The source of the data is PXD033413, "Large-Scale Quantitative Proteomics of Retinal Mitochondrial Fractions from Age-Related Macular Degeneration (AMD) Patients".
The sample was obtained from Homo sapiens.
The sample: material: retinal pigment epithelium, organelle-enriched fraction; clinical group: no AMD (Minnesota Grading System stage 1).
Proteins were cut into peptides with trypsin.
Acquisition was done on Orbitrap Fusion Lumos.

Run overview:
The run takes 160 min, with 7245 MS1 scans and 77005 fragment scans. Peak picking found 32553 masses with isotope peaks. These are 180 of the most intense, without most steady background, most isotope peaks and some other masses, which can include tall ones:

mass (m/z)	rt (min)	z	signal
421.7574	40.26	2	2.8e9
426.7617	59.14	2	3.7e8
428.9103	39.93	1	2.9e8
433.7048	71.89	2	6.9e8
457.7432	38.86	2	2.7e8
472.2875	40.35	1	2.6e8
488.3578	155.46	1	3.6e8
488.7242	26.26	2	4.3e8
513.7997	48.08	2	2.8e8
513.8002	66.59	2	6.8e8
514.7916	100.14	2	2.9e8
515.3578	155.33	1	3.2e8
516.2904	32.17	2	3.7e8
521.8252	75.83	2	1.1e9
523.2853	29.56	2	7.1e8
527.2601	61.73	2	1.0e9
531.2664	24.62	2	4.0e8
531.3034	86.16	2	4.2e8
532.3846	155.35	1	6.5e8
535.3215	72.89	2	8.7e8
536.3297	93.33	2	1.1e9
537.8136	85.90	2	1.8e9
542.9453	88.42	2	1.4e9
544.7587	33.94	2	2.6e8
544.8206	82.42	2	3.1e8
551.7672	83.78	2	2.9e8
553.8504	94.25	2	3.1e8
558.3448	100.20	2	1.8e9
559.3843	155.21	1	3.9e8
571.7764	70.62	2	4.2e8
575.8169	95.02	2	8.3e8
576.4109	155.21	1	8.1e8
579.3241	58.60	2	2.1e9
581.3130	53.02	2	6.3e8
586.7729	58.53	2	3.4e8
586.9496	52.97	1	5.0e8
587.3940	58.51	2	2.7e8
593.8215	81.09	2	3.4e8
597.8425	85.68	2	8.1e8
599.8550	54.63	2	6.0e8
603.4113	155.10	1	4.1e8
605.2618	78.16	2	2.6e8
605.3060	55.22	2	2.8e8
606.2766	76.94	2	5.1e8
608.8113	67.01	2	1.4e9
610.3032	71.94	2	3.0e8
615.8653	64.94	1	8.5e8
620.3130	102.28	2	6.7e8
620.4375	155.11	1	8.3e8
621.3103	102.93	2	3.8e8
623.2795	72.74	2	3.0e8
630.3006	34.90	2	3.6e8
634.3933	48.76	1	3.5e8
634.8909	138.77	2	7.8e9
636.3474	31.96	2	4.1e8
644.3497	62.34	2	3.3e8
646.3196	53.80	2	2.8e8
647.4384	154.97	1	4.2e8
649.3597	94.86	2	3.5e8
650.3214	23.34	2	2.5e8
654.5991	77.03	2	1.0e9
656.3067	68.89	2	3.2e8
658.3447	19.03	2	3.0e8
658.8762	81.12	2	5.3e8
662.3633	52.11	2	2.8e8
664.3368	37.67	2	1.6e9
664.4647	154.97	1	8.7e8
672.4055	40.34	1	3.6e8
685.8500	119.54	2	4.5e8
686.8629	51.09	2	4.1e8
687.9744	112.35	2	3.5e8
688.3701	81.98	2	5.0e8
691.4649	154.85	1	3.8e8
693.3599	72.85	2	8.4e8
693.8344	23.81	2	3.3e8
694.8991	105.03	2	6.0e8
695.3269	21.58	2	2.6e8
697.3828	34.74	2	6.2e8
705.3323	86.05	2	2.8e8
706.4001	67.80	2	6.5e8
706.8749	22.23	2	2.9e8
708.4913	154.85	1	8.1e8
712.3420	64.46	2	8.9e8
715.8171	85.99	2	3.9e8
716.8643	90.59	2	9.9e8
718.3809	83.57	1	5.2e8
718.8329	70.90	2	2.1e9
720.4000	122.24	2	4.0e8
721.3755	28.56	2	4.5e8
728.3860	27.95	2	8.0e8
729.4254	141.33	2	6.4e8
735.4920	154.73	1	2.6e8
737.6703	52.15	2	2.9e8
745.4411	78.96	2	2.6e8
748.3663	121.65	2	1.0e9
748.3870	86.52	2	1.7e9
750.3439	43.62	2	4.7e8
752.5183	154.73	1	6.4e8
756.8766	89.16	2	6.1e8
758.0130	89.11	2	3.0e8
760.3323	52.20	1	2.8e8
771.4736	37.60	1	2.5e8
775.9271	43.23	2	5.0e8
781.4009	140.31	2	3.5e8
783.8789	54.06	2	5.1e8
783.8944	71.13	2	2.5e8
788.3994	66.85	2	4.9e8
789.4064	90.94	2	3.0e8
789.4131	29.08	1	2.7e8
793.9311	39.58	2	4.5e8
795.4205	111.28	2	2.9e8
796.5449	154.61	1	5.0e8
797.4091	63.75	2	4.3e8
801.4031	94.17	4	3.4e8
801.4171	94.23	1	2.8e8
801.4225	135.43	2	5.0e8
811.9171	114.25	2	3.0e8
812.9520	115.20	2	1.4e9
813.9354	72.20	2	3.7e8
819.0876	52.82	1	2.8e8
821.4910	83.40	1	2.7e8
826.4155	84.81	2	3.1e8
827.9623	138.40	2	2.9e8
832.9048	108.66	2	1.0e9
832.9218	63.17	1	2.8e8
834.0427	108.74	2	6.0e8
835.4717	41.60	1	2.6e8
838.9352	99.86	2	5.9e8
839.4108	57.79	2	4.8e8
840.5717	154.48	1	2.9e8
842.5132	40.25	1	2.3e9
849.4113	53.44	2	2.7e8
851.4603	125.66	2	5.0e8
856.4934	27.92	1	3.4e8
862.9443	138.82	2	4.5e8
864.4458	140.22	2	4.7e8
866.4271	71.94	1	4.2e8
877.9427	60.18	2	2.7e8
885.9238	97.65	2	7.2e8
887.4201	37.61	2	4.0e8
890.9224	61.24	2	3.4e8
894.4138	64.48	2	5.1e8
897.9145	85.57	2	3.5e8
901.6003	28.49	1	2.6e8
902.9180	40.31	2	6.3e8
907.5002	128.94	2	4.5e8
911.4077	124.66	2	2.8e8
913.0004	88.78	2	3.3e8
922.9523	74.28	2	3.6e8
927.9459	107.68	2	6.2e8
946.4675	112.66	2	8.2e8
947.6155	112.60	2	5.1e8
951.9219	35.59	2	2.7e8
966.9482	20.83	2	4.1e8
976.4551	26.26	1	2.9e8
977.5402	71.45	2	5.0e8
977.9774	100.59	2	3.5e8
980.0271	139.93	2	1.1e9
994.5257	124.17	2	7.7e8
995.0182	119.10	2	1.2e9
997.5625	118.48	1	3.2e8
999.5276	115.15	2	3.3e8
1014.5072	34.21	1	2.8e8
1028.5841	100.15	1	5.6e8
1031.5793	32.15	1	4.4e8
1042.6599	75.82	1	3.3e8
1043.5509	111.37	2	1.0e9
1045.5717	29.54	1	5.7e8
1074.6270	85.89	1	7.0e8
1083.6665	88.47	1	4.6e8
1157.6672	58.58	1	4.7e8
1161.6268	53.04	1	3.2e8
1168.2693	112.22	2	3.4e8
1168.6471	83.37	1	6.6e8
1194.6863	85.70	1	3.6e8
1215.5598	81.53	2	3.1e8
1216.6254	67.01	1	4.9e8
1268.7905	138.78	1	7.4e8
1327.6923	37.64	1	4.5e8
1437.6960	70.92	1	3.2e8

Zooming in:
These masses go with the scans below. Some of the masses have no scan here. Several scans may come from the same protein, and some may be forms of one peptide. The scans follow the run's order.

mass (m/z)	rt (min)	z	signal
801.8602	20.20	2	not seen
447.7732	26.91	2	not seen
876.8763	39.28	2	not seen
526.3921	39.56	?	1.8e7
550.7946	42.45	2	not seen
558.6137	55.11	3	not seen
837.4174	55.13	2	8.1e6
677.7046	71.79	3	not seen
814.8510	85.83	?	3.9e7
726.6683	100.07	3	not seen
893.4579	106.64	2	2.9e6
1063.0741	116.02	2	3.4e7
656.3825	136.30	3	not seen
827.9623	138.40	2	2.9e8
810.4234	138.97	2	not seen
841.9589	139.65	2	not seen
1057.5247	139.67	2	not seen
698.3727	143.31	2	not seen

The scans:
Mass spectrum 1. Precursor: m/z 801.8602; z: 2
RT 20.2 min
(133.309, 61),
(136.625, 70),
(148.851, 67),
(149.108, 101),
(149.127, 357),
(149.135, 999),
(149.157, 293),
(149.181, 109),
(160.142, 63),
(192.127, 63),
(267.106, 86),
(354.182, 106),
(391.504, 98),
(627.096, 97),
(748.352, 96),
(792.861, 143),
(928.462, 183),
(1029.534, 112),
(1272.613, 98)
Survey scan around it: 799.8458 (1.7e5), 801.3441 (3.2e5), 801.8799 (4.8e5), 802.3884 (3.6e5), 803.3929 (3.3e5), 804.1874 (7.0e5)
Best candidate: EHVM[Oxidation]NEVDTNKDR
Chance of being right: 0.60
Protein: Nucleobindin-2 (NUCB2, P80303), if the peptide is right
Fragment assignments:
267.11: b2
748.35: y6
792.86: p-H2O²⁺
1272.61: y11-CH4SO

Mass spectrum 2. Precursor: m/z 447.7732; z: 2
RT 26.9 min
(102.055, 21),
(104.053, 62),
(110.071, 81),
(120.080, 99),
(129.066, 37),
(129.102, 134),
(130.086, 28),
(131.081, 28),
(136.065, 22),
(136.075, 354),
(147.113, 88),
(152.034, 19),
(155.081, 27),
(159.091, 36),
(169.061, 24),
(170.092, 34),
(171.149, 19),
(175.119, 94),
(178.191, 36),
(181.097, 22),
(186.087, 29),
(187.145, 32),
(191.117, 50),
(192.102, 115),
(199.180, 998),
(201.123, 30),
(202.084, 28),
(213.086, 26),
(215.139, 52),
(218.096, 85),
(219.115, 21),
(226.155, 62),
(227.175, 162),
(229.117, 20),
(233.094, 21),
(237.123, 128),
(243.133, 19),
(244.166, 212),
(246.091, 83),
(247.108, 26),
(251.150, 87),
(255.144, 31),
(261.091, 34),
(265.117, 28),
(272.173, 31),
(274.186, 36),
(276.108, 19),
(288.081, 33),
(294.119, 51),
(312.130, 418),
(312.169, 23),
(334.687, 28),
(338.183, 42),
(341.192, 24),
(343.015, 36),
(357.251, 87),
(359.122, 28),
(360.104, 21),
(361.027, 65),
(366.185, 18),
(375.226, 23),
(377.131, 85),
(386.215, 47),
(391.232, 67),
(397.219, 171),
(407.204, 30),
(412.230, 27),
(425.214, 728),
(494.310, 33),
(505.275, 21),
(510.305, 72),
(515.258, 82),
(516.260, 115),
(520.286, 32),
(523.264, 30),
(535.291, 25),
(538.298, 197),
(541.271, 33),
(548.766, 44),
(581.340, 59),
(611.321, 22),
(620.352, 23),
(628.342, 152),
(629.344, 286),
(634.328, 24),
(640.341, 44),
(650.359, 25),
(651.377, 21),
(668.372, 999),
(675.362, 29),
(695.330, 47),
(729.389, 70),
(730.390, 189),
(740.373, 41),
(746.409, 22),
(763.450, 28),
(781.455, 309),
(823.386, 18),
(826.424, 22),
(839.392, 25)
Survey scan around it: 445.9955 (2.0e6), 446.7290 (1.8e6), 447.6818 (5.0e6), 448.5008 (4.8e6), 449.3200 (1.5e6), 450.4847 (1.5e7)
Best candidate: IISSHLPK
Chance of being right: 0.99
Protein: Sodium- and chloride-dependent transporter XTRP3 (SLC6A20, Q9NP91)
Fragment assignments:
110.07: imm H
129.10: y1-H2O
130.09: y1-NH3
147.11: y1
199.18: a2
226.16: y2-H2O
227.18: b2
244.17: y2
294.12: SSH-H2O internal
312.13: SSH internal
334.69: y6²⁺
338.18: SHL internal
357.25: y3
391.23: y7²⁺
425.21: ISSH internal
494.31: y4
510.31: a5
520.29: b5-H2O
538.30: b5
581.34: y5
650.36: y6-H2O
651.38: b6
668.37: y6
763.45: y7-H2O
781.46: y7
Probably co-isolated: YTIENPR/2 at m/z 446.73, with y1 175.12, b2 265.12, y2 272.17, y3 386.22, y4 515.26, y5 628.34, y6 729.39

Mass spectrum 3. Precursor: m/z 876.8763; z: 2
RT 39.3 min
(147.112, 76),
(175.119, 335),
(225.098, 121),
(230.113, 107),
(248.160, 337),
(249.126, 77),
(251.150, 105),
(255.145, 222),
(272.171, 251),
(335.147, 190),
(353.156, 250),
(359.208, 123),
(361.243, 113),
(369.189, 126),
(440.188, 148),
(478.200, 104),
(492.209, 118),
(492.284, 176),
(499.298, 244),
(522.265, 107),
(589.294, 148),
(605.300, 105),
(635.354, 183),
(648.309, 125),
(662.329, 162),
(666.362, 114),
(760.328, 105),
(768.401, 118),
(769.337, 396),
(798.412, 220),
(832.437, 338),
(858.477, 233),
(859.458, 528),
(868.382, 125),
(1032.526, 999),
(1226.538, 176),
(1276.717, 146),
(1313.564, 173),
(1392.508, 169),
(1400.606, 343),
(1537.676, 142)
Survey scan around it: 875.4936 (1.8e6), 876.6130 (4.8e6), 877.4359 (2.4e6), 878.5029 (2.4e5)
Best candidate: SQHSSGN[Deamidated]GNDFEMITK
Chance of being right: 0.70
Alternatives: SQHSSGNGN[Deamidated]DFEMITK (confidence 0.20)
The doubt is over which residue is modified.
Protein: Translocation protein SEC62 (SEC62, Q99442)
Fragment assignments for the leading candidate:
147.11: y1
248.16: y2
335.15: b3-H2O
353.16: b3
361.24: y3
440.19: b4
492.28: y4
760.33: y14-H2O²⁺
768.40: y6
769.34: y14²⁺
1226.54: y11
1313.56: y12
1392.51: b13
1400.61: y13

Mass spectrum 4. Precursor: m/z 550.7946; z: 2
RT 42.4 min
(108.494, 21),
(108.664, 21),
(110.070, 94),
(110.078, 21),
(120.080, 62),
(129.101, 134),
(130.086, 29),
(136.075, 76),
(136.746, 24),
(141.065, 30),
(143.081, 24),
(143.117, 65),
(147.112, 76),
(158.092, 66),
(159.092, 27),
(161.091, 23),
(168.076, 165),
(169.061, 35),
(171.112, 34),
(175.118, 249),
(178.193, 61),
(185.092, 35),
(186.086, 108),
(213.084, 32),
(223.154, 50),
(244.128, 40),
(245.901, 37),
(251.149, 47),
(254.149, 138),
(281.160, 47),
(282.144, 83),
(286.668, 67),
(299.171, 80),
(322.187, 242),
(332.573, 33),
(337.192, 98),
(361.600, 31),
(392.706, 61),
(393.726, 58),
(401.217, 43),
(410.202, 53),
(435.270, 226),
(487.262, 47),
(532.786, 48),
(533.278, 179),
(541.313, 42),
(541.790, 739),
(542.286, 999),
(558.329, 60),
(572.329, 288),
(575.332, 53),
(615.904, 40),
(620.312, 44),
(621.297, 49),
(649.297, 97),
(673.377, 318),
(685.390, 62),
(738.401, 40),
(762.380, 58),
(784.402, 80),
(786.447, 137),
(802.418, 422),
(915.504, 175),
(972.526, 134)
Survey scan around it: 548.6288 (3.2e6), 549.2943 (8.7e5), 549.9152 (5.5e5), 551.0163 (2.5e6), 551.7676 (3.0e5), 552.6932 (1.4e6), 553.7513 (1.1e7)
Best candidate: QGIETHLFR
Chance of being right: 0.99
Protein: Beta-1-syntrophin (SNTB1, Q13884)
Fragment assignments:
110.07: imm H
120.08: imm F
143.12: GI-CO internal
158.09: a2
168.08: b2-H2O
169.06: b2-NH3
171.11: GI internal
175.12: y1
186.09: b2
223.15: HL-CO internal
251.15: HL internal
281.16: b3-H2O
282.14: b3-NH3
286.67: y4²⁺
299.17: b3
322.19: y2
337.19: y5²⁺
392.71: y6-H2O²⁺
410.20: b4-H2O
435.27: y3
541.79: p-H2O²⁺
542.29: p-NH3²⁺
572.33: y4
649.30: b6-NH3
673.38: y5
762.38: b7-NH3
784.40: y6-H2O
802.42: y6
915.50: y7
972.53: y8

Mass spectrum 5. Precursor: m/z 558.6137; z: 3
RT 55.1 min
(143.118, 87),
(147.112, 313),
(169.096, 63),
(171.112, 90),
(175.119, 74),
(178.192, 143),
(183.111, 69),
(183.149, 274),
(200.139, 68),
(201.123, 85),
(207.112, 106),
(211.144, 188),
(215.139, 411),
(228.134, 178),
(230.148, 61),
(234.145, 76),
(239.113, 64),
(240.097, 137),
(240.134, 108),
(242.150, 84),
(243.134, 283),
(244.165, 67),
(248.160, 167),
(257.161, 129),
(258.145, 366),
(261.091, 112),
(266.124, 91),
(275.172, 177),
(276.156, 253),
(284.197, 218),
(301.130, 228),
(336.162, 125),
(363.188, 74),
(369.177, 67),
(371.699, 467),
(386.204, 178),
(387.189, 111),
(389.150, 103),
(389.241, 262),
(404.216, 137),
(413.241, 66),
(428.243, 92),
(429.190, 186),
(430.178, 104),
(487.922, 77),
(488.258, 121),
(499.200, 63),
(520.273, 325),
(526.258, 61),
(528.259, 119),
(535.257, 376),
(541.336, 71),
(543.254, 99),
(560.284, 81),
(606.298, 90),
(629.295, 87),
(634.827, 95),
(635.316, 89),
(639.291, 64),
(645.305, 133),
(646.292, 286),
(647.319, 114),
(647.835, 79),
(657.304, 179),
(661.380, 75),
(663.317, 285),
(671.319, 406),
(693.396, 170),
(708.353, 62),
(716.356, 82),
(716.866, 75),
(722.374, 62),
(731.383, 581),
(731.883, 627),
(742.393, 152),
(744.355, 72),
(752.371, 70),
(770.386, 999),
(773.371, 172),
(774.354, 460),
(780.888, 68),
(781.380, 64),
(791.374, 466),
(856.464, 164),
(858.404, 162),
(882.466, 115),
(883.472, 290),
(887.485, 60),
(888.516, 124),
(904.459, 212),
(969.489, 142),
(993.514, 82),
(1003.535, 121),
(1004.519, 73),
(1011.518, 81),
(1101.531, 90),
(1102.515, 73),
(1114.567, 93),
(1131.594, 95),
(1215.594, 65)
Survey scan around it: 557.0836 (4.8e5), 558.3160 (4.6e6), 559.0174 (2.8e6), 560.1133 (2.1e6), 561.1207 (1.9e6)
Best candidate: LEYHQVIQQMEQK
Chance of being right: 0.99
Protein: Nucleobindin-2 (NUCB2, P80303)
Fragment assignments:
147.11: y1
200.14: QV-CO internal
215.14: a2
228.13: QV internal
242.15: IQ internal
243.13: b2
257.16: y2-H2O
258.15: y2-NH3
261.09: ME internal
266.12: HQ internal
275.17: y2
301.13: YH internal
336.16: b5²⁺
386.20: y3-H2O
387.19: y3-NH3
389.15: QME internal
404.22: y3
429.19: YHQ internal
528.26: YHQV internal
535.26: y4
543.25: b4
634.83: y10²⁺
645.31: y5-H2O
646.29: y5-NH3
663.32: y5
671.32: b5
716.36: y11²⁺
742.39: a6
752.37: b6-H2O
770.39: b6
773.37: y6-H2O
774.35: y6-NH3
780.89: y12²⁺
791.37: y6
883.47: b7
904.46: y7
993.51: b8-H2O
1003.54: y8
1011.52: b8
1114.57: y9-NH3
1131.59: y9

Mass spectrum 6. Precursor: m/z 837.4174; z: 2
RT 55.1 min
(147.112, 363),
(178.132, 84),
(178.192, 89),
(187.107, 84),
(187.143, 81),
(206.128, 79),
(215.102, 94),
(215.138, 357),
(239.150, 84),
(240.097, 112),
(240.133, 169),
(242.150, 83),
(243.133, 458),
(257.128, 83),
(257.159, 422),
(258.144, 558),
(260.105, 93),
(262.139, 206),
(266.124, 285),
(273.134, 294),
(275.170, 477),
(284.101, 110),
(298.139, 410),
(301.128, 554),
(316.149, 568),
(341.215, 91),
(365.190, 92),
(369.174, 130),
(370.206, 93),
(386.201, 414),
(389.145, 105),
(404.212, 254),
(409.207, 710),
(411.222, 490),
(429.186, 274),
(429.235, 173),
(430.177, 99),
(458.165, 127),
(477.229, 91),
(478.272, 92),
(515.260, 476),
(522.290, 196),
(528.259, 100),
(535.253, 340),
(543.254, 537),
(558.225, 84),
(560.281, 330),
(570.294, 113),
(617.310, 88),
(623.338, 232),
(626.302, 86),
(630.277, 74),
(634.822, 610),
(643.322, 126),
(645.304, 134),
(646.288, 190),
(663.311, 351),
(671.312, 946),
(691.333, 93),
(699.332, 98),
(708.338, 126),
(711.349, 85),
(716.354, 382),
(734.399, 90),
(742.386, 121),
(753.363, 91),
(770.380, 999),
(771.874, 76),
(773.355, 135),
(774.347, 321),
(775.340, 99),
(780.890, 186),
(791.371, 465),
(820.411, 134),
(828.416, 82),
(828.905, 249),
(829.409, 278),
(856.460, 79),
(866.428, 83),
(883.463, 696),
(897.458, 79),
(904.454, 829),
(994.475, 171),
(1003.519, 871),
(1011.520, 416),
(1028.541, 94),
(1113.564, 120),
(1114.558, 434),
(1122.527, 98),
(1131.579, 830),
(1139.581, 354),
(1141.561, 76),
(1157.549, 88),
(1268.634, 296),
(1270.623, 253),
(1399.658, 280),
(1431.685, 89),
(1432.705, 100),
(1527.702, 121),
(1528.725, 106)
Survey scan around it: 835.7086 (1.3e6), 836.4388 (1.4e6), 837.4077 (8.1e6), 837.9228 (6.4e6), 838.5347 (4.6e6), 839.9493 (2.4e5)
Same neutral mass as scan 5, at another charge and at about the same time. Shared peaks include scan 5's y4, y5, y6, y7, y8, y9, y10²⁺ and y11²⁺.
Best candidate: LEYHQVIQQMEQK
Chance of being right: 0.99
Protein: Nucleobindin-2 (NUCB2, P80303)
Fragment assignments:
147.11: y1
215.14: a2
242.15: IQ internal
243.13: b2
257.16: y2-H2O
258.14: y2-NH3
260.11: QM internal
266.12: HQ internal
273.13: YH-CO internal
275.17: y2
301.13: YH internal
341.22: QVI internal
365.19: HQV internal
370.21: IQQ internal
386.20: y3-H2O
389.15: QME internal
404.21: y3
429.19: YHQ internal
478.27: HQVI internal
515.26: a4
535.25: y4
543.25: b4
558.23: EYHQ internal
570.29: b9²⁺
634.82: y10²⁺
643.32: a5
645.30: y5-H2O
646.29: y5-NH3
663.31: y5
671.31: b5
691.33: b11-H2O²⁺
716.35: y11²⁺
742.39: a6
770.38: b6
771.87: y12-H2O²⁺
773.36: y6-H2O
774.35: y6-NH3
791.37: y6
828.42: p-H2O²⁺
828.91: p-NH3²⁺
829.41: p-NH3²⁺ iso1
883.46: b7
904.45: y7
1003.52: y8
1011.52: b8
1113.56: y9-H2O
1114.56: y9-NH3
1131.58: y9
1139.58: b9
1268.63: y10
1270.62: b10
1399.66: b11

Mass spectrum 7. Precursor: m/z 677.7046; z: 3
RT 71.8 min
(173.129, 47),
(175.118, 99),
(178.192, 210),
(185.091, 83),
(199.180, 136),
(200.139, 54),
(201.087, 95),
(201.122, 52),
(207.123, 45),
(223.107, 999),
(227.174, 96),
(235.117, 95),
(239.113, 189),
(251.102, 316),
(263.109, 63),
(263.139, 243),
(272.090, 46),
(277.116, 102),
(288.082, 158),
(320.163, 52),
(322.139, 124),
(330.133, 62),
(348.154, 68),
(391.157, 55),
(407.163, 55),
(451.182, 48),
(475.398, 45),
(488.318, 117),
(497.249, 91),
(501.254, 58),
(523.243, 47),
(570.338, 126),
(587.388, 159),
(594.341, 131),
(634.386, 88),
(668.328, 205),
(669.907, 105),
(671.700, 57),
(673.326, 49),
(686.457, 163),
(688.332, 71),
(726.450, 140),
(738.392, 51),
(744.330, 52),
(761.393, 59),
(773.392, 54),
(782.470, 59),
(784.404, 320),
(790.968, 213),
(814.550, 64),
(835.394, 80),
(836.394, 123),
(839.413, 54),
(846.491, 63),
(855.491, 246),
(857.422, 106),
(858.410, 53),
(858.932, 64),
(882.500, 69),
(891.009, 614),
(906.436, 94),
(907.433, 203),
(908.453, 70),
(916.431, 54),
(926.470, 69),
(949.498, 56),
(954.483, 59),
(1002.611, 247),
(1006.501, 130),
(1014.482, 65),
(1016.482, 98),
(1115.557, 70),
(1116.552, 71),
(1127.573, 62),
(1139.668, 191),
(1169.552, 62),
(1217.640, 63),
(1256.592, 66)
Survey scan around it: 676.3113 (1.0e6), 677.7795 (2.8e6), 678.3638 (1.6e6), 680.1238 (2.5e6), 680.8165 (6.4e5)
Best candidate: SYAEELAKHGMKVVLISR
Chance of being right: 0.99
Protein: Very-long-chain 3-oxoacyl-CoA reductase (HSD17B12, Q53GQ0)
Fragment assignments:
173.13: IS-CO internal
175.12: y1
199.18: LI-CO internal
200.14: AK internal
201.09: AE internal
201.12: IS internal
223.11: a2
227.17: LI internal
251.10: b2
322.14: b3
451.18: b4
488.32: y4
570.34: y10²⁺
587.39: y5
594.34: y16³⁺
634.39: y11²⁺
669.91: y12²⁺
671.70: p-H2O³⁺
673.33: b12²⁺
686.46: y6
726.45: y13²⁺
790.97: y14²⁺
814.55: y7
846.49: y15-H2O²⁺
855.49: y15²⁺
882.50: y16-NH3²⁺
891.01: y16²⁺
1002.61: y9
1139.67: y10

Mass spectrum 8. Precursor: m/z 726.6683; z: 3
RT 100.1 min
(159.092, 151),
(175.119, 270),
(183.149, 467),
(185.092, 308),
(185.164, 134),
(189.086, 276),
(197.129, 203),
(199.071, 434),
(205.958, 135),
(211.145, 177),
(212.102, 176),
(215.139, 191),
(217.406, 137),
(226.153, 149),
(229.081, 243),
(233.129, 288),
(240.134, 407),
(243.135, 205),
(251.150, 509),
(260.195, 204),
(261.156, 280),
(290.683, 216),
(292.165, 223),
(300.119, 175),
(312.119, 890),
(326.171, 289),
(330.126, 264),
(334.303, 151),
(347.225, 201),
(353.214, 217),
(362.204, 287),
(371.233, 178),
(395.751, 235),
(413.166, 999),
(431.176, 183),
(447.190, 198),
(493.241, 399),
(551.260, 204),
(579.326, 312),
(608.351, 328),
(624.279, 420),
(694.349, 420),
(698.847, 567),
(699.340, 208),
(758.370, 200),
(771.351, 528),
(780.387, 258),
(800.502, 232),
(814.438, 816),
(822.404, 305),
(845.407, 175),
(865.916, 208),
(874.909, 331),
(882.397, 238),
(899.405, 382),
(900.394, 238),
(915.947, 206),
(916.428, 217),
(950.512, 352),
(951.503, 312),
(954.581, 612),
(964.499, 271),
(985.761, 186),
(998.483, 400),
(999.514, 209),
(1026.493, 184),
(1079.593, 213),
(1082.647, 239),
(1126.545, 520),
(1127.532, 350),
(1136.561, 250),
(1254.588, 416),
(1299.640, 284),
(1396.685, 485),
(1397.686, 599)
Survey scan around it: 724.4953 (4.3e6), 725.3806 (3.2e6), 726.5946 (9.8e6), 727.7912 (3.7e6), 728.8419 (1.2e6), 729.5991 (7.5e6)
Best candidate: [Acetyl]-ADTTPNGPQGAGAVQFMMTNK
Chance of being right: 0.99
Protein: Transmembrane protein 33 (TMEM33, P57088)
Fragment assignments:
229.08: b2
261.16: y2
312.12: b3-H2O
330.13: b3
362.20: y3
413.17: b4-H2O
431.18: b4
493.24: y4
551.26: PNGPQG internal
624.28: y5
771.35: y6
865.92: y17-NH3²⁺
882.40: y7-NH3
899.41: y7
915.95: y18-H2O²⁺
916.43: y18-NH3²⁺
998.48: y8
1126.55: y10
1254.59: y12

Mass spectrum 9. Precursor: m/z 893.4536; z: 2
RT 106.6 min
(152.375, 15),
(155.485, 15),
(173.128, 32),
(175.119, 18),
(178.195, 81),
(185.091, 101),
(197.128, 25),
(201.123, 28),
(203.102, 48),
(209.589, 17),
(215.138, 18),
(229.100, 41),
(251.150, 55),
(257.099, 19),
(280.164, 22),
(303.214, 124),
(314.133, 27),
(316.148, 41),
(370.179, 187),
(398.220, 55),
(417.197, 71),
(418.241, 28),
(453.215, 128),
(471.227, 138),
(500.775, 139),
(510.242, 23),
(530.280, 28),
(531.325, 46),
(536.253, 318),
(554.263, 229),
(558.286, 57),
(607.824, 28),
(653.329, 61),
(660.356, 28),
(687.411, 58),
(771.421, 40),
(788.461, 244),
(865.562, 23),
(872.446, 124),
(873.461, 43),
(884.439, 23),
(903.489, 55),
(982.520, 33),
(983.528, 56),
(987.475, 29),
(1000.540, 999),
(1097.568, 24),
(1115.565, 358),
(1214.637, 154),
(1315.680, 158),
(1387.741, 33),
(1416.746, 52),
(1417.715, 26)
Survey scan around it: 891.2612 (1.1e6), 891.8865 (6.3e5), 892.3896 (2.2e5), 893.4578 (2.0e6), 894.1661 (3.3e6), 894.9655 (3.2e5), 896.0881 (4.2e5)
Best candidate: C[Pyro-carbamidomethyl]ILTTVDPDTGVIDRK
Chance of being right: 0.75
Protein: Mitochondrial amidoxime reducing component 2 (MTARC2, Q969Z3), if the peptide is right
Fragment assignments:
173.13: TV-CO internal
185.09: TT-H2O internal
197.13: LT-H2O internal
201.12: TV internal
203.10: TT internal
215.14: LT internal
229.10: a2
257.10: b2
303.21: y2
314.13: PDT internal
316.15: TVD internal
370.18: b3
417.20: TTVD internal
418.24: y3
453.22: b4-H2O
471.23: b4
500.78: y9²⁺
531.33: y4
554.26: b5-H2O
558.29: y10²⁺
607.82: y11²⁺
653.33: b6-H2O
687.41: y6
788.46: y7
903.49: y8
1000.54: y9
1097.57: y10-H2O
1115.57: y10
1214.64: y11
1315.68: y12

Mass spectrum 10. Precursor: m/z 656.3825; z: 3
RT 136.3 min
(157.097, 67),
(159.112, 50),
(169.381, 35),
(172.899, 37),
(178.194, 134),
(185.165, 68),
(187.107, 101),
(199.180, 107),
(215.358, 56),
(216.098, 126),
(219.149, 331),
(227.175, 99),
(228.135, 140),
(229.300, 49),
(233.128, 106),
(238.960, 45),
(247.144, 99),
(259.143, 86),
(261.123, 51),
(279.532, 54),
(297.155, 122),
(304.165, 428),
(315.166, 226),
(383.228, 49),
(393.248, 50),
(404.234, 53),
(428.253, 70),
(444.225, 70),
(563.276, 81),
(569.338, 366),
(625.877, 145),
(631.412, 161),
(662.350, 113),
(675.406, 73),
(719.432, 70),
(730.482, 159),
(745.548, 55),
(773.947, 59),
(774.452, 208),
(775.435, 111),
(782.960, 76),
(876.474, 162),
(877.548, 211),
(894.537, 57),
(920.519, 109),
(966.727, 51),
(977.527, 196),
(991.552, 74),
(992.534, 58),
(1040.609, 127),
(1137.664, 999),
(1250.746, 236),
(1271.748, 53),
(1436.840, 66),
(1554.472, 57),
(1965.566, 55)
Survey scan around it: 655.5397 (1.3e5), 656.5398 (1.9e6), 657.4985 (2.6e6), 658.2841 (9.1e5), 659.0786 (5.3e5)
Best candidate: GVFVQSVLPYFVATKLAK
Chance of being right: 0.99
Protein: Very-long-chain 3-oxoacyl-CoA reductase (HSD17B12, Q53GQ0)
Fragment assignments:
157.10: b2
159.11: SV-CO internal
187.11: SV internal
216.10: QS internal
219.15: VF-CO internal
228.14: VQ internal
233.13: PY-CO internal
247.14: VF internal
261.12: PY internal
297.16: VQS-H2O internal
304.17: b3
315.17: VQS internal
569.34: y10²⁺
625.88: y11²⁺
631.41: y6
675.41: y12²⁺
730.48: y7
773.95: y14-H2O²⁺
774.45: y14-NH3²⁺
782.96: y14²⁺
877.55: y8
1040.61: y9
1137.66: y10
1250.75: y11
1436.84: y13

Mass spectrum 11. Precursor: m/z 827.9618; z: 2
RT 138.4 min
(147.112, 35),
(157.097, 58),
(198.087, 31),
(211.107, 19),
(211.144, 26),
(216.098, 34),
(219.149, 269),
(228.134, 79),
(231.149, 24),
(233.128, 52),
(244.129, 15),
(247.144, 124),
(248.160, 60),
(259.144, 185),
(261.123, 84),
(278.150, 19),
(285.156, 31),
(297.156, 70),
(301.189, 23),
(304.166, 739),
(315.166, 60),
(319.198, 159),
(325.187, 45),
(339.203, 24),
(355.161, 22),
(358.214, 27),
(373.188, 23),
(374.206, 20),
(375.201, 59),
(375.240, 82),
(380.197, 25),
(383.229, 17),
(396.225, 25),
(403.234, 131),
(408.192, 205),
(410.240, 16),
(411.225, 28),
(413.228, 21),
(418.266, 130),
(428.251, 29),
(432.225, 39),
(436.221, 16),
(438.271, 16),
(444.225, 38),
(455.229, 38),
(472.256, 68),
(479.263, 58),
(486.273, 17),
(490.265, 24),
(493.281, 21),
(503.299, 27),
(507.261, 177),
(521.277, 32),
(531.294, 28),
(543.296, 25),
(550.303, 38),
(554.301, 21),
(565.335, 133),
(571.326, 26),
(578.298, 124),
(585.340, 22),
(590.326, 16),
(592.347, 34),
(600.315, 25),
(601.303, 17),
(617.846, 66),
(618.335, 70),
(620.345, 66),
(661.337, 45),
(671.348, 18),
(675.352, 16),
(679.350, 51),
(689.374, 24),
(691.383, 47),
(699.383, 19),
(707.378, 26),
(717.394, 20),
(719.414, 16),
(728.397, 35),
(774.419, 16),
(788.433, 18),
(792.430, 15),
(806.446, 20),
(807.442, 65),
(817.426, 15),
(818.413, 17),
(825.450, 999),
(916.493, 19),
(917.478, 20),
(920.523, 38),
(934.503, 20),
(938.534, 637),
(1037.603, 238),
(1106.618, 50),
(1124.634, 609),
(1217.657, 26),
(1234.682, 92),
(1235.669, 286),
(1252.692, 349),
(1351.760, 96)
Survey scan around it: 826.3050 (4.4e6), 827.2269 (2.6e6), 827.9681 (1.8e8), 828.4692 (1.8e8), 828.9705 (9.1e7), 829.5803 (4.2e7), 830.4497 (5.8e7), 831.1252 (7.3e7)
Relative to scan 10, the neutral mass is about 312.22 Da lighter. Recurring here: scan 10's b2 and b3. Shifted by that mass: scan 10's y6 to 319.20 (y3 here), y7 to 418.27 (y4 here), y8 to 565.34 (y5 here), y9 to 728.40 (y6 here), y10 to 825.45 (y7 here).
Best candidate: GVFVQSVLPYFVATK
Chance of being right: 0.99
Protein: Very-long-chain 3-oxoacyl-CoA reductase (HSD17B12, Q53GQ0)
Fragment assignments:
147.11: y1
157.10: b2
198.09: QS-H2O internal
211.14: LP internal
216.10: QS internal
219.15: VF-CO internal
228.13: VQ internal
233.13: PY-CO internal
247.14: VF internal
248.16: y2
261.12: PY internal
297.16: VQS-H2O internal
301.19: y3-H2O
304.17: b3
315.17: VQS internal
319.20: y3
374.21: LPY internal
375.20: FVQ internal
375.24: a4
403.23: b4
408.19: PYF internal
413.23: y7²⁺
418.27: y4
428.25: QSVL internal
503.30: a5
507.26: PYFV internal
521.28: LPYF internal
531.29: b5
565.34: y5
578.30: PYFVA internal
600.32: b6-H2O
601.30: b6-NH3
617.85: y11-H2O²⁺
699.38: b7-H2O
717.39: b7
728.40: y6
807.44: y7-H2O
825.45: y7
920.52: y8-H2O
938.53: y8
1037.60: y9
1106.62: y10-H2O
1124.63: y10
1234.68: y11-H2O
1235.67: y11-NH3
1252.69: y11
1351.76: y12

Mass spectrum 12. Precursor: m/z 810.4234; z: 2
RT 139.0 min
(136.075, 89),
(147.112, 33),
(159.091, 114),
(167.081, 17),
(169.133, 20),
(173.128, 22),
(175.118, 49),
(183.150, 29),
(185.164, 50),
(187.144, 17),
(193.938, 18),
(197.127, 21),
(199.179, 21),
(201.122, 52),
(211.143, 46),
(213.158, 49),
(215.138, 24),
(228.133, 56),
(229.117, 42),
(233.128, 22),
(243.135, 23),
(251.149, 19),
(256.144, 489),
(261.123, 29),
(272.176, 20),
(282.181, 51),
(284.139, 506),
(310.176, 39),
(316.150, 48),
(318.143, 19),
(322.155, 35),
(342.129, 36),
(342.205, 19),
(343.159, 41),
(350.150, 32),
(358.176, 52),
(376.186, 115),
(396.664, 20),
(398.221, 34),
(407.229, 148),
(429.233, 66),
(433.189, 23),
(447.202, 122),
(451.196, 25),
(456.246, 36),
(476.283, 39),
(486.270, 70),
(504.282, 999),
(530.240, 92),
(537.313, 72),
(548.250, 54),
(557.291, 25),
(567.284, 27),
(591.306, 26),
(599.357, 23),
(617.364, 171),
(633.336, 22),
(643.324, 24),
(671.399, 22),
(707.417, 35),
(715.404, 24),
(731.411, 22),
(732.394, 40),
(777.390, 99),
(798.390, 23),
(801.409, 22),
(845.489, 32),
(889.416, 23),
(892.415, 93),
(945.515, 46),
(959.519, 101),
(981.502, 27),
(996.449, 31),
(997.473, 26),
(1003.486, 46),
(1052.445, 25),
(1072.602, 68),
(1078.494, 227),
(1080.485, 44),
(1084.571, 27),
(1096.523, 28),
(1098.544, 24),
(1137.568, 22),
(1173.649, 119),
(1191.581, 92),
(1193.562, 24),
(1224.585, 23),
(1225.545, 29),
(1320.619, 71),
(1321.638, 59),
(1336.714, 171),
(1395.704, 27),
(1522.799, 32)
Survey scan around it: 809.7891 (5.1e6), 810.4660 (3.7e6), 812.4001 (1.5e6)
Best candidate: PWYTINLDLPPYK
Chance of being right: 0.99
Protein: Acid ceramidase (ASAH1, Q13510)
Fragment assignments:
136.08: imm Y
147.11: y1
159.09: imm W
183.15: LP-CO internal
187.14: TI-CO internal
197.13: TI-H2O internal
201.12: LD-CO internal
211.14: LP internal
215.14: TI internal
228.13: IN internal
229.12: LD internal
233.13: PY-CO internal
256.14: a2
261.12: PY internal
284.14: b2
310.18: y2
322.16: WY-CO internal
342.21: LDL internal
343.16: NLD internal
350.15: WY internal
358.18: PPY internal
407.23: y3
433.19: WYT-H2O internal
447.20: b3
451.20: WYT internal
456.25: INLD internal
486.27: y4-H2O
504.28: y4
530.24: b4-H2O
548.25: b4
617.36: y5
643.32: b5-H2O
732.39: y6
959.52: y8
1003.49: b8
1072.60: y9
1173.65: y10
1336.71: y11
1522.80: y12

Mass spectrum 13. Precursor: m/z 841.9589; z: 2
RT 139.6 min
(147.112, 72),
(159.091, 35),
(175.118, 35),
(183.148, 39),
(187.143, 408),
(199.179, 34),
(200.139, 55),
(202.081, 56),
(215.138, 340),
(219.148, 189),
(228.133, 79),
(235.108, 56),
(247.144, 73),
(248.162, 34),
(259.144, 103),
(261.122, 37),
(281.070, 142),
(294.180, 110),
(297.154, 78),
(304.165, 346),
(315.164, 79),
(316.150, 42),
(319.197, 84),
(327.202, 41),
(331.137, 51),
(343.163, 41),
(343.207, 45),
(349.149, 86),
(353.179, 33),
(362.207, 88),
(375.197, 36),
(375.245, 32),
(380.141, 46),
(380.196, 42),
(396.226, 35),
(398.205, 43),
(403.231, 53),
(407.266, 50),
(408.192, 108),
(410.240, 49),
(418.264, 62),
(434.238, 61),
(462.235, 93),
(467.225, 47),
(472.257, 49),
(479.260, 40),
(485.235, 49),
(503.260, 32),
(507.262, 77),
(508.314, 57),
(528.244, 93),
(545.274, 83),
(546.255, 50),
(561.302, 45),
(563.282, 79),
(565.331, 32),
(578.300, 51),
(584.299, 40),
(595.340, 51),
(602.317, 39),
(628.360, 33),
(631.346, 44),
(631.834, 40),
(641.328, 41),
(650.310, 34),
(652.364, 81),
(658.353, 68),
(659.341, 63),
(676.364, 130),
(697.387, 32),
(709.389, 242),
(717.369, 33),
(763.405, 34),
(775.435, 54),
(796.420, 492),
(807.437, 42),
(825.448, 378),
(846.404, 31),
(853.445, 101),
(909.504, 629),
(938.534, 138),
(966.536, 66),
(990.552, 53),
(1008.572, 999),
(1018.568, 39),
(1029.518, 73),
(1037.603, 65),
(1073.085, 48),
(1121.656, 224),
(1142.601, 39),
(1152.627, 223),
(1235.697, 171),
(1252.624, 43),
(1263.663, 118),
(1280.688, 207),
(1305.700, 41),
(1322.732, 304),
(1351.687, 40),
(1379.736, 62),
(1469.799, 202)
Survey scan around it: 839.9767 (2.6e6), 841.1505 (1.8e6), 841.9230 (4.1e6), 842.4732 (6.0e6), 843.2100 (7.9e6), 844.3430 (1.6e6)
Compared with scan 11, the neutral mass is about 27.99 Da heavier. Recurring here: that scan's y1, y2, y3, y4, y5, y7, y8 and y9. Shifted by that mass: that scan's y10 to 1152.63, y11 to 1280.69, y12 to 1379.74.
Best candidate: GVFVQS[Formyl]VLPYFVATK
Chance of being right: 0.90
Protein: Very-long-chain 3-oxoacyl-CoA reductase (HSD17B12, Q53GQ0)
Fragment assignments:
147.11: y1
248.16: y2
304.17: b3
319.20: y3
403.23: b4
418.26: y4
565.33: y5
631.83: y11-H2O²⁺
807.44: y7-H2O
825.45: y7
938.53: y8
1037.60: y9
1152.63: y10
1263.66: y11-NH3
1280.69: y11
1379.74: y12

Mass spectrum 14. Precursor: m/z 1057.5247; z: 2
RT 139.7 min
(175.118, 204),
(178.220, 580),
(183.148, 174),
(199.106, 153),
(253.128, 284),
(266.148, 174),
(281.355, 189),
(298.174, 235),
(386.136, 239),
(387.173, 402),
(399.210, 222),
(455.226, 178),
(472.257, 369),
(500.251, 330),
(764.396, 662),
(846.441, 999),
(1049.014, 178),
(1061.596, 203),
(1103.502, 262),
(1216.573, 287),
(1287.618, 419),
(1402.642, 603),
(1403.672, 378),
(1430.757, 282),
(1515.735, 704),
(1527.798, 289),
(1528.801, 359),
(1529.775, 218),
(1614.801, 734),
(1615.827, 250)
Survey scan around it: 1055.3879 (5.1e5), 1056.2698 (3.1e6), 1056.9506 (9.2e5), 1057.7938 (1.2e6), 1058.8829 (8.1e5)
Best candidate: TPMGIVLDALEQQEEGIN[Deamidated]R
Chance of being right: 0.65
Alternatives: TPMGIVLDALEQQ[Deamidated]EEGINR (confidence 0.15); TPMGIVLDALEQ[Deamidated]QEEGINR (confidence 0.15)
The doubt is over which residue is modified.
Protein: PRA1 family protein 3 (ARL6IP5, O75915)
Fragment assignments for the leading candidate:
175.12: y1
199.11: b2
387.17: b4
472.26: a5
500.25: b5
1049.01: p-NH3²⁺
1103.50: y9
1216.57: y10
1287.62: y11
1402.64: y12
1515.74: y13
1614.80: y14

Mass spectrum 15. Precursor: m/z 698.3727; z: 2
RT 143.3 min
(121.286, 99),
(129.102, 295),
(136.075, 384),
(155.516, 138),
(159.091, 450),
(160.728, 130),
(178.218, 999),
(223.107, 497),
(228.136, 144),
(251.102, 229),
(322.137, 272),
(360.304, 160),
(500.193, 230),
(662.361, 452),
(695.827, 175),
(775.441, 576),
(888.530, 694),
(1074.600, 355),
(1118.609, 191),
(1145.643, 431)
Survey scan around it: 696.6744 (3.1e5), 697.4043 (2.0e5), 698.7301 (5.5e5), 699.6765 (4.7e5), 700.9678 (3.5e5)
Best candidate: SYAWLLSWLTR
Chance of being right: 0.99
Protein: Mitochondrial chaperone BCS1 (BCS1L, Q9Y276)
Fragment assignments:
136.08: imm Y
159.09: imm W
223.11: a2
251.10: b2
322.14: b3
662.36: y5
775.44: y6
888.53: y7
1074.60: y8
1145.64: y9

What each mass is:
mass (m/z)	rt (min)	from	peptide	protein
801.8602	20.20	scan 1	EHVM[Oxidation]NEVDTNKDR (uncertain)	NUCB2, if the peptide is right
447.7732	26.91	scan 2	IISSHLPK	SLC6A20
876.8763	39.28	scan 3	SQHSSGN[Deamidated]GNDFEMITK (site uncertain)	SEC62
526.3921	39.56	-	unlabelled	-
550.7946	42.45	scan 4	QGIETHLFR	SNTB1
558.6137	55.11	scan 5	LEYHQVIQQMEQK	NUCB2
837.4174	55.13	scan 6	LEYHQVIQQMEQK	NUCB2
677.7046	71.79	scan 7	SYAEELAKHGMKVVLISR	HSD17B12
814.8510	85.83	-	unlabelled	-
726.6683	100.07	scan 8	[Acetyl]-ADTTPNGPQGAGAVQFMMTNK	TMEM33
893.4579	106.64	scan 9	C[Pyro-carbamidomethyl]ILTTVDPDTGVIDRK (uncertain)	MTARC2, if the peptide is right
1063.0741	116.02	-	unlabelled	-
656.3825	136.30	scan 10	GVFVQSVLPYFVATKLAK	HSD17B12
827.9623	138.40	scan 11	GVFVQSVLPYFVATK	HSD17B12
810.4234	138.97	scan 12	PWYTINLDLPPYK	ASAH1
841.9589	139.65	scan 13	GVFVQS[Formyl]VLPYFVATK	HSD17B12
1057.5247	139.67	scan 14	TPMGIVLDALEQQEEGIN[Deamidated]R (site uncertain)	ARL6IP5
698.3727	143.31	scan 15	SYAWLLSWLTR	BCS1L

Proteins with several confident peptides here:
- Scans 7, 10, 11 and 13: 3 peptides of Very-long-chain 3-oxoacyl-CoA reductase (HSD17B12, Q53GQ0). These scans cover residues 65-82 and 224-241 of its 312 residues.